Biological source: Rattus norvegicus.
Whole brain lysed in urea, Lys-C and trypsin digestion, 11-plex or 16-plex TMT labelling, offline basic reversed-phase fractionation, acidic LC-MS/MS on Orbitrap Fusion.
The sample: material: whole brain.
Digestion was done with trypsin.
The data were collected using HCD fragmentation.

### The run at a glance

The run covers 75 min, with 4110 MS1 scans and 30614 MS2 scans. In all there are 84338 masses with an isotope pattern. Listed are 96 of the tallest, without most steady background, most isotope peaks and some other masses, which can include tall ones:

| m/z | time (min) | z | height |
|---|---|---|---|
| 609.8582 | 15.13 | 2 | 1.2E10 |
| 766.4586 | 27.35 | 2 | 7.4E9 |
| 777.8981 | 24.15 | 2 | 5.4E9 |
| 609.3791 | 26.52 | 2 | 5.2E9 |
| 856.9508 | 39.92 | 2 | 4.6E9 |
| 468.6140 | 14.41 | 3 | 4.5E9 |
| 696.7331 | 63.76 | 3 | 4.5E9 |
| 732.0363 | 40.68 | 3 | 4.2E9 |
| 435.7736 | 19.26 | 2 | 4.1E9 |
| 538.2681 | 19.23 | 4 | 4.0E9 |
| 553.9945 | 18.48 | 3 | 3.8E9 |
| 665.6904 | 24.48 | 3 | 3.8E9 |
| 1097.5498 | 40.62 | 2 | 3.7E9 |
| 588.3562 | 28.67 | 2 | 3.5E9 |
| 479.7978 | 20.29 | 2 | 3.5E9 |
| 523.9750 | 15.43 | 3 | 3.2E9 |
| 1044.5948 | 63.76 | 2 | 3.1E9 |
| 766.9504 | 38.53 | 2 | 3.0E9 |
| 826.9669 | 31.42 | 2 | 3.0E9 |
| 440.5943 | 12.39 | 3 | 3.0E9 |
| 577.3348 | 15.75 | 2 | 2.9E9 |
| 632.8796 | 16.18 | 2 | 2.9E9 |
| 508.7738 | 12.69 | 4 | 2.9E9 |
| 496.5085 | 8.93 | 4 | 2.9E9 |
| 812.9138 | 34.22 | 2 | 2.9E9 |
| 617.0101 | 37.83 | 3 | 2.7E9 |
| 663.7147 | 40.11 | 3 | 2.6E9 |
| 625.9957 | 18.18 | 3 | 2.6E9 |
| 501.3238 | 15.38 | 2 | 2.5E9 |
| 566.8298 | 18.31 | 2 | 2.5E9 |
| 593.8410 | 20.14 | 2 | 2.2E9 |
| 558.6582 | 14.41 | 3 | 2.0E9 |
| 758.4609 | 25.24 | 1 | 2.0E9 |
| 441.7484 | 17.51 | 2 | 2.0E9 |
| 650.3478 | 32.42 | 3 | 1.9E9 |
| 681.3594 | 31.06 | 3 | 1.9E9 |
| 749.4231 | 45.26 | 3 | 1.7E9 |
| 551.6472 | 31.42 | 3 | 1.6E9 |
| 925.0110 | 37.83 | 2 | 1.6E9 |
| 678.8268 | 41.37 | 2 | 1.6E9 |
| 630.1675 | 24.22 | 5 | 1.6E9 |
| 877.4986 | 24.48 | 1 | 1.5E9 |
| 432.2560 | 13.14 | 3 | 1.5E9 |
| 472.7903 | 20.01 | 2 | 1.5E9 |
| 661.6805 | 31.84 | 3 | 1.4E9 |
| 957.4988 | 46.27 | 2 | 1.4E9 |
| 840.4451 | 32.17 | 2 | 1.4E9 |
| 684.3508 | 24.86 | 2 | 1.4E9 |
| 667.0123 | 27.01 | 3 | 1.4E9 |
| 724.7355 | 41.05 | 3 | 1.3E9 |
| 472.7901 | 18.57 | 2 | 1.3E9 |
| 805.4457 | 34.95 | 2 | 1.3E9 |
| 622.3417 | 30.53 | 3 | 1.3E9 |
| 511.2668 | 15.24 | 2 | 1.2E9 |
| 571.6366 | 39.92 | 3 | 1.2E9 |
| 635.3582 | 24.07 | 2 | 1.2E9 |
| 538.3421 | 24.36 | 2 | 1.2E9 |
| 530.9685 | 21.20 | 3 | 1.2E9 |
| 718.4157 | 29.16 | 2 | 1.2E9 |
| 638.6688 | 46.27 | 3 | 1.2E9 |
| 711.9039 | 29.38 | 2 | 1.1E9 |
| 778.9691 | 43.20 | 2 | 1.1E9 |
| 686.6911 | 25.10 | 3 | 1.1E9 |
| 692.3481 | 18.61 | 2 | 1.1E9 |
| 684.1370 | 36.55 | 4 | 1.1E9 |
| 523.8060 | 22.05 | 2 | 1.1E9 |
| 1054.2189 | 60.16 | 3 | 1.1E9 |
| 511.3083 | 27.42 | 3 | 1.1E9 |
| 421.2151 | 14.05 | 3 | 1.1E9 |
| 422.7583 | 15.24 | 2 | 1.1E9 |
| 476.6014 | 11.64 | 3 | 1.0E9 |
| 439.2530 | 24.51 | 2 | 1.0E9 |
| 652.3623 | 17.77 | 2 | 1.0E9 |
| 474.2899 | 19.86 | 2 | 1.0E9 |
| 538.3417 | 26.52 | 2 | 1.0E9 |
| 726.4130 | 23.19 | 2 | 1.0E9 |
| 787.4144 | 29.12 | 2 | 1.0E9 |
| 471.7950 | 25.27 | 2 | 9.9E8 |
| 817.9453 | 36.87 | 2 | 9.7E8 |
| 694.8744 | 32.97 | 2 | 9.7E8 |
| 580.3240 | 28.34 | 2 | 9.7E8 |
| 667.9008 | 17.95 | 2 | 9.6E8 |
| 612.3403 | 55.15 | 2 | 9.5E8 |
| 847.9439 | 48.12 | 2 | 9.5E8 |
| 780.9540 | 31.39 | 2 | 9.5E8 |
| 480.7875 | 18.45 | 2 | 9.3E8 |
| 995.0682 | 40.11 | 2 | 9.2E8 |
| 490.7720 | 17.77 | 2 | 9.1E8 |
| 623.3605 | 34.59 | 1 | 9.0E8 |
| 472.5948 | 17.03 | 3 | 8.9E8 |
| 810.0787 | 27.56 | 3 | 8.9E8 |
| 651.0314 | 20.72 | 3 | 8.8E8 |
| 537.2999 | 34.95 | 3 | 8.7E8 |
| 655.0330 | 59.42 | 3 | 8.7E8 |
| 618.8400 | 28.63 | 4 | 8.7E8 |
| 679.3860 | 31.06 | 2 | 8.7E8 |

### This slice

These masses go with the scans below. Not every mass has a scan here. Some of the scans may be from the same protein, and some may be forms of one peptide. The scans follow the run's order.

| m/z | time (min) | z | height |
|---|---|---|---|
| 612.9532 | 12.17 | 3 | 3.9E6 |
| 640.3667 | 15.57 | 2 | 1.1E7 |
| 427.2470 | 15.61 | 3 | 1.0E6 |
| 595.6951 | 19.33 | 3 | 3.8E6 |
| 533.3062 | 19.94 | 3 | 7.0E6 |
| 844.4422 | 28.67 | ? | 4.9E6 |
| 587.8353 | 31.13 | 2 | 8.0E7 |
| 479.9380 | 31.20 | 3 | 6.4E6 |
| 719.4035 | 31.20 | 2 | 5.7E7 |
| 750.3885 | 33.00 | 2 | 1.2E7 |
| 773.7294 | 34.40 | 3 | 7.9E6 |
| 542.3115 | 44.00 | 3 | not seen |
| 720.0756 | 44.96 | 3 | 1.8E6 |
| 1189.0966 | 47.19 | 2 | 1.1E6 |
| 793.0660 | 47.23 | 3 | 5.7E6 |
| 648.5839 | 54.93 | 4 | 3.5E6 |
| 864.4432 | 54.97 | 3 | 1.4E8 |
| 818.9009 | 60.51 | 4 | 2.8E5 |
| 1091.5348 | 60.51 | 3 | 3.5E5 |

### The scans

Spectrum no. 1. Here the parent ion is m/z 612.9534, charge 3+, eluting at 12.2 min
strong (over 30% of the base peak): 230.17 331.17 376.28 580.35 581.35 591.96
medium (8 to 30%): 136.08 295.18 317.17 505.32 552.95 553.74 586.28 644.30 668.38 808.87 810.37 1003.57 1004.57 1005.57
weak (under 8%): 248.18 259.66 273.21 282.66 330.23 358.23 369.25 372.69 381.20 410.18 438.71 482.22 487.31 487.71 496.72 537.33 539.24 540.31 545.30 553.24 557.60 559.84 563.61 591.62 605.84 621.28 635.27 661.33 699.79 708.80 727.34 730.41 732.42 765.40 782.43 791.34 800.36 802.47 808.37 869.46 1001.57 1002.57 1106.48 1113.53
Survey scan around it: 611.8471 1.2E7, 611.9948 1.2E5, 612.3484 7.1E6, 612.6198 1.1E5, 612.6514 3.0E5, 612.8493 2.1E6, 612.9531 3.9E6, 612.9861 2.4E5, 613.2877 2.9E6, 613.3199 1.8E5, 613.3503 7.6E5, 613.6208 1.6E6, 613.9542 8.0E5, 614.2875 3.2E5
Matches: {"(+229.16)-RC(+57.02)DM(+15.99)C(+57.02)SNYEK(+229.16)": "almost certain"}
Annotated peaks: b3²⁺ 331.17, intact tag 230.17, y1 376.28, y2 505.32, b3-NH3 644.30, y3 668.38, imm(Y) 136.08, b4 808.37, b3 661.33, y4 782.43, y5 869.46, y2-H2O 487.31, p-CH4SO³⁺ 591.62, y4-NH3 765.40, b4-NH3 791.34

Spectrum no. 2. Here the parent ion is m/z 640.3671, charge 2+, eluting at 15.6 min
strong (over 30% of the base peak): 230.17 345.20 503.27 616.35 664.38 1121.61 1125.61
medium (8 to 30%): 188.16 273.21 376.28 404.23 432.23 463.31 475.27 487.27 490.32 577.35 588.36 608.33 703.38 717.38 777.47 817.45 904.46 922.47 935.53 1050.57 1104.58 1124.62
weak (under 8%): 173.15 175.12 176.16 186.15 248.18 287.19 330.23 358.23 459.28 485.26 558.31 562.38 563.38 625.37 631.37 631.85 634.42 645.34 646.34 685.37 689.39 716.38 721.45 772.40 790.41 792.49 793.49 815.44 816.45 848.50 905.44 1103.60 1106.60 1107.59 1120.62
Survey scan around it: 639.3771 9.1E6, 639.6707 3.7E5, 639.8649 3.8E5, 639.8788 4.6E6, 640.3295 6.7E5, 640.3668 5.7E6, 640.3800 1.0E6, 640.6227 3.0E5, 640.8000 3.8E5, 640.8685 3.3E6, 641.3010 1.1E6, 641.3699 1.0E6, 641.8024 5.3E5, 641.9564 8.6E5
Matches: {"(+229.16)-DSAISSNK(+229.16)": "almost certain"}
Annotated peaks: intact tag 230.17, b3 503.27, y4 664.38, b4 616.35, b1 345.20, b2 432.23, y1 376.28, y7 935.53, a3 475.27, b5 703.38, y3 577.35, y5 777.47, a4 588.36, a2 404.23, y2 490.32, b7 904.46, p-H2O²⁺ 631.37, y6 848.50, b6 790.41, b6-H2O 772.40, p-NH3²⁺ 631.85, b5-H2O 685.37, b3-H2O 485.26
Likely also present: (+229.16)-GAEASAVSK(+229.16)/2 at m/z 639.38, with b2 358.23, y2 463.31, b3 487.27, b4 558.31, y3 562.38, b5 645.34, b6 716.38, b7 815.44

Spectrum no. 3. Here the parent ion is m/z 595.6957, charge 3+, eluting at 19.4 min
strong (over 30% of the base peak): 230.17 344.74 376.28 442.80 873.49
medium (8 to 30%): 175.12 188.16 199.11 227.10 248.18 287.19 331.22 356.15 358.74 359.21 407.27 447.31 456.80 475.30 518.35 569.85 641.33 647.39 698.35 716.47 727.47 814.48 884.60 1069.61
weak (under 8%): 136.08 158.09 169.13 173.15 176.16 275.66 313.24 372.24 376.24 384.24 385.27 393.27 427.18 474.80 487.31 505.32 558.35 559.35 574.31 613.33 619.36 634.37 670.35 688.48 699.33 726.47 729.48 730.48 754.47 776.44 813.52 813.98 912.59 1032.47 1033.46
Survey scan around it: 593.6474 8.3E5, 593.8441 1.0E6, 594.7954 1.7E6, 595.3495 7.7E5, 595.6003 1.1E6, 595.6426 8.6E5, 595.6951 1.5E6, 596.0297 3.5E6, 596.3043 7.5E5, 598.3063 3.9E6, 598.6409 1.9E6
Matches: {"(+229.16)-EK(+229.16)PVPEEAAK(+229.16)": "almost certain"}
Annotated peaks: intact tag 230.17, y6 873.49, y1 376.28, b2²⁺ 358.74, b4²⁺ 456.80, y2 447.31, y3 518.35, b1 359.21, b3²⁺ 407.27, y4 647.39, a4 884.60, a1 331.22, b2 716.47, b6²⁺ 569.85, internal PEE 356.15, y8 1069.61, y5 776.44, b4 912.59, b7²⁺ 634.37, a2 688.48, b3 813.52, internal PEEA 427.18

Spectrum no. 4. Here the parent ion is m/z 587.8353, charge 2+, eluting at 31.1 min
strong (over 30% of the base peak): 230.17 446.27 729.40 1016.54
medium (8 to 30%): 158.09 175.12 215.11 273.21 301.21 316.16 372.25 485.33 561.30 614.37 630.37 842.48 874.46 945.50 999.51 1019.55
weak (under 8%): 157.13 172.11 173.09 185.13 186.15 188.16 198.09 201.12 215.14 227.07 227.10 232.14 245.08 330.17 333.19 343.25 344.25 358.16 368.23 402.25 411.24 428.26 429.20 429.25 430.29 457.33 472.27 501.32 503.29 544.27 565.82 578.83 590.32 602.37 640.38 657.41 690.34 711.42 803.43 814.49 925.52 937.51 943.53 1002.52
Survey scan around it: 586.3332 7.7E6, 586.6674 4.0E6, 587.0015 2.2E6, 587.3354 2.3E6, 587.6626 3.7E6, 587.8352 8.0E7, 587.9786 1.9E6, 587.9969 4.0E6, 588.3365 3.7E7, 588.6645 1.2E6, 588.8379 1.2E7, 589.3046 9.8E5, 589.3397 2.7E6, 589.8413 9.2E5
Matches: {"(+229.16)-AALEDLTGR": "almost certain"}
Annotated peaks: b5 729.40, y4 446.27, intact tag 230.17, b2 372.25, y1 175.12, b1 301.21, b4 614.37, b3 485.33, y8 874.46, y5 561.30, y1-NH3 158.09, b6 842.48, a1 273.21, y3-NH3 316.16, y2-NH3 215.11, y7 803.43, a2 344.25, y2 232.14, internal LED 358.16, y3 333.19, y6 690.34, internal ALED 429.20, b7 943.53, a6 814.49, y4-NH3 429.25, a3 457.33, y5-NH3 544.27, y4-H2O 428.26, p-H2O²⁺ 578.83, internal AL-CO 157.13, internal ED 245.08, b7-H2O 925.52, internal AL 185.13, internal LT 215.14, internal ED-H2O 227.07, internal DLT 330.17

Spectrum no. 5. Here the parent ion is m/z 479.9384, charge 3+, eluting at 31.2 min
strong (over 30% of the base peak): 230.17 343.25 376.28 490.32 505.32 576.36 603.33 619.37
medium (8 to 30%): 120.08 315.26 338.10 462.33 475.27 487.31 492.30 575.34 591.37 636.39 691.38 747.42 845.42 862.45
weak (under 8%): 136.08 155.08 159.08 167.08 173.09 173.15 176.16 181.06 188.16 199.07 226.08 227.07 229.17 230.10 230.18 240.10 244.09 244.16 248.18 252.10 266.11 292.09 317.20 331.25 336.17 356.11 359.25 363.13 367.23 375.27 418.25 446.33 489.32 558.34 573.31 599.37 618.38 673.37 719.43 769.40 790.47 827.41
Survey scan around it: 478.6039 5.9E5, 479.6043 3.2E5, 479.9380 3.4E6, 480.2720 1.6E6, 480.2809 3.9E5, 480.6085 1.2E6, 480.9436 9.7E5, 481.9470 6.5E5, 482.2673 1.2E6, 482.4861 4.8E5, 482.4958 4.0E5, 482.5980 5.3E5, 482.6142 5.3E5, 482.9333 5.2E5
Matches: {"(+229.16)-LFEQDAEK(+229.16)": "almost certain"}
Annotated peaks: b2 490.32, y1 376.28, b1 343.25, y2 505.32, b3 619.37, intact tag 230.17, y3 576.36, b5 862.45, a1 315.26, y2-H2O 487.31, a3 591.37, a2 462.33, y4 691.38, imm(F) 120.08, b4 747.42, b5-NH3 845.42, y2-H2O²⁺ 244.16, internal QD 244.09, y3-H2O 558.34, a4 719.43, y4-H2O 673.37, y1-NH3 359.25

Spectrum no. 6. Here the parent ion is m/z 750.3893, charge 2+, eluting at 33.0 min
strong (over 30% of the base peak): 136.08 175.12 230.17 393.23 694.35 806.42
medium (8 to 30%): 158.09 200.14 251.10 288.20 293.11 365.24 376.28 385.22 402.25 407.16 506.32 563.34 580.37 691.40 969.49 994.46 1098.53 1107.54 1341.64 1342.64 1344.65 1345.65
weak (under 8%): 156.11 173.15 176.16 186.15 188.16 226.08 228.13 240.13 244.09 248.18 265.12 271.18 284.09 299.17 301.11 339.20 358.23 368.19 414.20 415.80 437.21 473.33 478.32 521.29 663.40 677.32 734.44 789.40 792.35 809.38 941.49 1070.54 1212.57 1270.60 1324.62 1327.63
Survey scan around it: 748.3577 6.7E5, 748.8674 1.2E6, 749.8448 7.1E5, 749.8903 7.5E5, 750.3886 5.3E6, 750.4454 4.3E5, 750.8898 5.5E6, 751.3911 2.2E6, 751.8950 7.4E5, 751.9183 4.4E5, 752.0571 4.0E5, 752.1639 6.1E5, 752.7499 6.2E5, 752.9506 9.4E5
Matches: {"(+229.16)-YLGQDYENLR": "almost certain"}
Annotated peaks: intact tag 230.17, b5 806.42, y5 694.35, b1 393.23, y1 175.12, imm(Y) 136.08, a1 365.24, b2 506.32, y3 402.25, y9 1107.54, y8 994.46, b3 563.34, y3-NH3 385.22, y1-NH3 158.09, b7 1098.53, b4 691.40, internal NL-CO 200.14, b6 969.49, y2 288.20, internal YE 293.11, internal QDY 407.16, b8 1212.57, internal GQD 301.11, internal LGQD 414.20, a2 478.32, y2-NH3 271.18, a4 663.40, a6 941.49, internal QD 244.09, b5-NH3 789.40, y6 809.38, a7 1070.54, y6-NH3 792.35, internal LGQ 299.17, y5-NH3 677.32, internal NL 228.13, internal YE-CO 265.12

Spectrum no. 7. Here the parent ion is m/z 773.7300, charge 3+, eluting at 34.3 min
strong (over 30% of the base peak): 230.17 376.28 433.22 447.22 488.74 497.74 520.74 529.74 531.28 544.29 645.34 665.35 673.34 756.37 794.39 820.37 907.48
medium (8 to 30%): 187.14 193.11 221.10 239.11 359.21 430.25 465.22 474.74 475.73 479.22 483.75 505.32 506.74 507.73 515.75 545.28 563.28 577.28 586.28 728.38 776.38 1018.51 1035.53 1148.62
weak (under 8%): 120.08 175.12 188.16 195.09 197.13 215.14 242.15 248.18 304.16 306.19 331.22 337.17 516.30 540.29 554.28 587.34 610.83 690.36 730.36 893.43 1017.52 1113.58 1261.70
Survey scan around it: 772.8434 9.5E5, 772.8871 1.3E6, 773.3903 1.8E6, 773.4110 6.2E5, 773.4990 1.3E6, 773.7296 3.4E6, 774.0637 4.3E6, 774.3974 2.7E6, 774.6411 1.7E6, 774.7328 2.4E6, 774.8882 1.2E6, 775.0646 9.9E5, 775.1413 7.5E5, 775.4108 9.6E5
Matches: {"(+229.16)-EANEM(+15.99)HTLLQLEC(+57.02)EK(+229.16)": "almost certain"}
Annotated peaks: b4 673.34, b5-CH4SO 756.37, intact tag 230.17, b7-H2O²⁺ 520.74, b3 544.29, b5 820.37, y3 665.35, y1 376.28, y4 794.39, b7²⁺ 529.74, a4 645.34, y5 907.48, b6²⁺ 479.22, y6 1035.53, y2 505.32, b1 359.21, internal HT-H2O 221.10, b2 430.25, y7 1148.62, y6-NH3 1018.51, b8-H2O²⁺ 577.28, internal HT 239.11, b8²⁺ 586.28, y4-H2O 776.38, internal TL-CO 187.14, a3 516.30, internal LQ 242.15, a1 331.22, internal TL-H2O 197.13, y8 1261.70, y6-H2O 1017.52, internal TL 215.14, b6-CH4SO 893.43

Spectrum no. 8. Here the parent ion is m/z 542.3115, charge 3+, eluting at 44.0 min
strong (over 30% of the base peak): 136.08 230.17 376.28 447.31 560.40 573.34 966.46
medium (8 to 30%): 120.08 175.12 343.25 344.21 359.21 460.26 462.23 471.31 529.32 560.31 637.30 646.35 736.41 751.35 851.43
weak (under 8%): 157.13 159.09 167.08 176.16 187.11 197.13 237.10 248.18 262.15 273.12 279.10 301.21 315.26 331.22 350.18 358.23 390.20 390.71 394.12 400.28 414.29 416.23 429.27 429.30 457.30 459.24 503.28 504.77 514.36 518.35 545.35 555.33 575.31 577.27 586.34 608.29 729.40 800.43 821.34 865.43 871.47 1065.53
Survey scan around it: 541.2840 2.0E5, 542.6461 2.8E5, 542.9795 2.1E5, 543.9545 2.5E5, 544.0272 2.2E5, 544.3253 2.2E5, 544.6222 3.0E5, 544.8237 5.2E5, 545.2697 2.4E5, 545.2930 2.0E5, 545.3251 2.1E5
Matches: {"(+229.16)-ETLYDDVLAK(+229.16)": "almost certain"}
Annotated peaks: b6 966.46, y2 447.31, y1 376.28, intact tag 230.17, b3 573.34, y3 560.40, imm(Y) 136.08, b2 460.26, b1 359.21, b5 851.43, b4 736.41, b7 1065.53, internal YDD 394.12, a3 545.35, a1 331.22, b3-H2O 555.33, internal YD 279.10, y2-H2O 429.30

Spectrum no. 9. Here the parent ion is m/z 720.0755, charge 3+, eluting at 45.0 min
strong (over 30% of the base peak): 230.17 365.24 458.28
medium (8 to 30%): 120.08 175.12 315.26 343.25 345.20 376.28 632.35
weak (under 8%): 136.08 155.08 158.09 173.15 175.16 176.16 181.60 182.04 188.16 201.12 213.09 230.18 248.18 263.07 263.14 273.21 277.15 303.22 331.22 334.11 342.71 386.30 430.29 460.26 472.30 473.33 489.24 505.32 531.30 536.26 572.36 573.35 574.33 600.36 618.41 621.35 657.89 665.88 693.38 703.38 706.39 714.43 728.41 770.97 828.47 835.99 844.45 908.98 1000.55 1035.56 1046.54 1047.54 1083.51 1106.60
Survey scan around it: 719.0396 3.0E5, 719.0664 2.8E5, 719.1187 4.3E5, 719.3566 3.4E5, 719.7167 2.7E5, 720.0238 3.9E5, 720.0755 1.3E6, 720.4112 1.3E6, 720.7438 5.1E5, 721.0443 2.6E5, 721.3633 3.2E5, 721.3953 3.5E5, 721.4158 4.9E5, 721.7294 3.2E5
Matches: {"(+229.16)-LEQIDK(+229.16)ELLEAQDR": "almost certain"}
Annotated peaks: intact tag 230.17, b1 343.25, y1 175.12, a1 315.26, b3 600.36, b8²⁺ 714.43, b7²⁺ 657.89, y9²⁺ 665.88, y4 489.24, b5 828.47, b2 472.30, y1-NH3 158.09, b9²⁺ 770.97, y7 844.45, a3 572.36

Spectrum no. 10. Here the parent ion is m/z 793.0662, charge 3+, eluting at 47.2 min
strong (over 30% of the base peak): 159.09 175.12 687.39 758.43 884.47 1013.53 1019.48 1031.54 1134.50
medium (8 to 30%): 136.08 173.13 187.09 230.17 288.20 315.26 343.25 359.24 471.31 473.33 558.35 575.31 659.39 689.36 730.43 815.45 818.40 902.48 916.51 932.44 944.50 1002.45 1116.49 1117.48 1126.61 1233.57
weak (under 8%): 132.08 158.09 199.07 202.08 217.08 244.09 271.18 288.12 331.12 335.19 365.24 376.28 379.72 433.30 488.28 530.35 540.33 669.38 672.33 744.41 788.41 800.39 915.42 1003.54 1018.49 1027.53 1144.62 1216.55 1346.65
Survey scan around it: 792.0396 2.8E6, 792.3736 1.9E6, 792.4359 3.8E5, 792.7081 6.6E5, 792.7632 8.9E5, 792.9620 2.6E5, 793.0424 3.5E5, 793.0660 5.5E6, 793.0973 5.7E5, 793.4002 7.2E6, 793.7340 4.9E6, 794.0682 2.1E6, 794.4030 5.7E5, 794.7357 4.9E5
Matches: {"(+229.16)-IQSEAWSLVDSNENSEAIR": "almost certain"}
Annotated peaks: b5 758.43, b4 687.39, imm(W) 159.09, b7-H2O 1013.53, y10 1134.50, y9 1019.48, y1 175.12, b7 1031.54, b2 471.31, intact tag 230.17, b6 944.50, y3 359.24, y11 1233.57, y6 689.36, b1 343.25, b3 558.35, a4 659.39, y7 818.40, a6 916.51, y10-NH3 1117.48, y8 932.44, a1 315.26, a5 730.43, b8-H2O 1126.61, y5 575.31, y2 288.20, y10-H2O 1116.49, y9-NH3 1002.45, y4 488.28, a3 530.35, a7 1003.54, internal SN 202.08, internal SE-H2O 199.07, y6-NH3 672.33, y7-H2O 800.39, internal SEA 288.12, y2-NH3 271.18, y12 1346.65, y8-NH3 915.42, b8 1144.62, b4-H2O 669.38, b3-H2O 540.33, internal NE 244.09, internal SNE 331.12, y11-NH3 1216.55, internal SE 217.08, y1-NH3 158.09

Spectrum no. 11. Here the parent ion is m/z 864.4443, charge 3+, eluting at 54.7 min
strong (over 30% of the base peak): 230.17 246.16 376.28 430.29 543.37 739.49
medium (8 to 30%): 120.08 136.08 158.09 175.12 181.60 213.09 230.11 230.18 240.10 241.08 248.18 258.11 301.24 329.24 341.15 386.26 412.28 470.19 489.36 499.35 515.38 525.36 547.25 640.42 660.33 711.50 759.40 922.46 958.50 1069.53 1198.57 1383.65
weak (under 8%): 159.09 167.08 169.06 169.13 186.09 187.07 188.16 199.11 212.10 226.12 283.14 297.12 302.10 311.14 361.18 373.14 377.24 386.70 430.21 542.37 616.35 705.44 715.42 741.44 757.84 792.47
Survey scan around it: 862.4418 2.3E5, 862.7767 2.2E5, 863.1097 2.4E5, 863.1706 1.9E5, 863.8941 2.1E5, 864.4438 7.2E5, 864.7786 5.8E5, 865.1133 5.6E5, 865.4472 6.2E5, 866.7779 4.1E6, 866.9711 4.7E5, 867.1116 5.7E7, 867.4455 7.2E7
Matches: {"(+229.16)-VTLPVPDQEGQEFYVLGEDAR": "almost certain"}
Annotated peaks: intact tag 230.17, b3 543.37, b5 739.49, y2 246.16, b2 430.29, y5 547.25, internal PDQ 341.15, a5 711.50, b4 640.42, b1 329.24, imm(F) 120.08, y9 1069.53, a3 515.38, imm(Y) 136.08, y1 175.12, y6 660.33, internal PD 213.09, y8 922.46, internal PDQE 470.19, internal QE-CO 230.11, y7 759.40, b3-H2O 525.36, internal QE 258.11, y10 1198.57, y1-NH3 158.09, y12 1383.65, a1 301.24, b2-H2O 412.28, internal QE-H2O 240.10, internal FY-CO 283.14, internal EG 187.07, internal EG-H2O 169.06, internal FY 311.14, internal DQE 373.14, internal GQ 186.09, internal GED 302.10, y3 361.18

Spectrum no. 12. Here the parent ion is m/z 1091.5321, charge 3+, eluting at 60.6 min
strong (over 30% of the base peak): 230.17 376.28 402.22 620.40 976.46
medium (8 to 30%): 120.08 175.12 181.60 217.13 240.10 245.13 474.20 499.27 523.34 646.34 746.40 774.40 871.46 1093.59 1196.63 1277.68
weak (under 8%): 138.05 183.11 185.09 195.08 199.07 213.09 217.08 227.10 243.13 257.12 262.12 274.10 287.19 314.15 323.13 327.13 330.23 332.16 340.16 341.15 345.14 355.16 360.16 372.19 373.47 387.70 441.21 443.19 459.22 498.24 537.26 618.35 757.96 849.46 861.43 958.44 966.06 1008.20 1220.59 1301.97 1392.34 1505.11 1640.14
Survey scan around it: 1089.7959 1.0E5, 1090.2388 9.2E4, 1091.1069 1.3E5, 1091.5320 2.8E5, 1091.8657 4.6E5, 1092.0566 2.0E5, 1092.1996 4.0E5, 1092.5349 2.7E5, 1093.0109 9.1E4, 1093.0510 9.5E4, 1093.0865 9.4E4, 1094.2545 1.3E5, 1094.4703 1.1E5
Matches: {"(+229.16)-GDPFQSDPFSEQQTAVTDPFGGDPFK(+229.16)": "almost certain"}
Annotated peaks: y3 620.40, b2 402.22, b7 976.46, y1 376.28, intact tag 230.17, internal PF-CO 217.13, imm(F) 120.08, b5 774.40, y8 1093.59, b4 646.34, internal PFGGD 474.20, internal PF 245.13, y2 523.34, a5 746.40, b3 499.27, y6 849.46, internal PFS-H2O 314.15, internal DP 213.09, b9 1220.59, a4 618.35, internal QQ 257.12, b7-H2O 958.44, b6 861.43, internal DP-CO 185.09, internal PFS 332.16, internal FGG 262.12, internal SEQ 345.14, internal SE 217.08, internal DPF 360.16, b1 287.19, internal GGDP 327.13, internal SE-H2O 199.07

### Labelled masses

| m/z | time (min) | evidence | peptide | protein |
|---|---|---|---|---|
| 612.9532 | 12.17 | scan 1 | (+229.16)-RC(+57.02)DM(+15.99)C(+57.02)SNYEK(+229.16) | Rabep1 |
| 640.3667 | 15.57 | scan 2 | (+229.16)-DSAISSNK(+229.16) | Trio |
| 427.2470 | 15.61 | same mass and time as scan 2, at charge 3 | (+229.16)-DSAISSNK(+229.16) | Trio |
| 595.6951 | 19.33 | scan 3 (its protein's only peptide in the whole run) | (+229.16)-EK(+229.16)PVPEEAAK(+229.16) | Rhou (rests on one peptide) |
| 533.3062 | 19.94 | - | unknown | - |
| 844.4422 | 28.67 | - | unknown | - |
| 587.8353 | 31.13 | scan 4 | (+229.16)-AALEDLTGR | Ktn1 |
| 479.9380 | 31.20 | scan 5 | (+229.16)-LFEQDAEK(+229.16) | Trio (or a close relative) |
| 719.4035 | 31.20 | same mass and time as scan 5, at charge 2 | (+229.16)-LFEQDAEK(+229.16) | Trio (or a close relative) |
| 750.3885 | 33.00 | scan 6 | (+229.16)-YLGQDYENLR | Capn1 |
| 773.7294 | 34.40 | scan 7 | (+229.16)-EANEM(+15.99)HTLLQLEC(+57.02)EK(+229.16) | Ktn1 |
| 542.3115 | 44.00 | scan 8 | (+229.16)-ETLYDDVLAK(+229.16) | Ktn1 |
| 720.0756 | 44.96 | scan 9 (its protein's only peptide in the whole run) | (+229.16)-LEQIDK(+229.16)ELLEAQDR | Apc2 (rests on one peptide) |
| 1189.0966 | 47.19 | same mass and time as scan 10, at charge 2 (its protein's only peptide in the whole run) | (+229.16)-IQSEAWSLVDSNENSEAIR | Aftph (rests on one peptide) |
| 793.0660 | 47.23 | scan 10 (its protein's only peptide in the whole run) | (+229.16)-IQSEAWSLVDSNENSEAIR | Aftph (rests on one peptide) |
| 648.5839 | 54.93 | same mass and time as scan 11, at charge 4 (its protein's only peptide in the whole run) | (+229.16)-VTLPVPDQEGQEFYVLGEDAR | Ubxn6 (rests on one peptide) |
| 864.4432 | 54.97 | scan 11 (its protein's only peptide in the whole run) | (+229.16)-VTLPVPDQEGQEFYVLGEDAR | Ubxn6 (rests on one peptide) |
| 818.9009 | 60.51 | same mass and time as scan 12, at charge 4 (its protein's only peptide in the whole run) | (+229.16)-GDPFQSDPFSEQQTAVTDPFGGDPFK(+229.16) | Eps15l1 (rests on one peptide) |
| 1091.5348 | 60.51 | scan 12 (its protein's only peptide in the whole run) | (+229.16)-GDPFQSDPFSEQQTAVTDPFGGDPFK(+229.16) | Eps15l1 (rests on one peptide) |

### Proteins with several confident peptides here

- Scans 2 and 5: 2 peptides of Triple functional domain protein (Trio, F1M0Z1). These scans cover residues 344-351 and 740-747 of its 3100 residues. 1 of the peptides could also come from a close relative.
- Scans 4, 7 and 8: 3 peptides of Kinectin 1 (Ktn1, A0A8I6A4W2). These scans cover residues 31-40, 883-891 and 1098-1112 of its 1325 residues.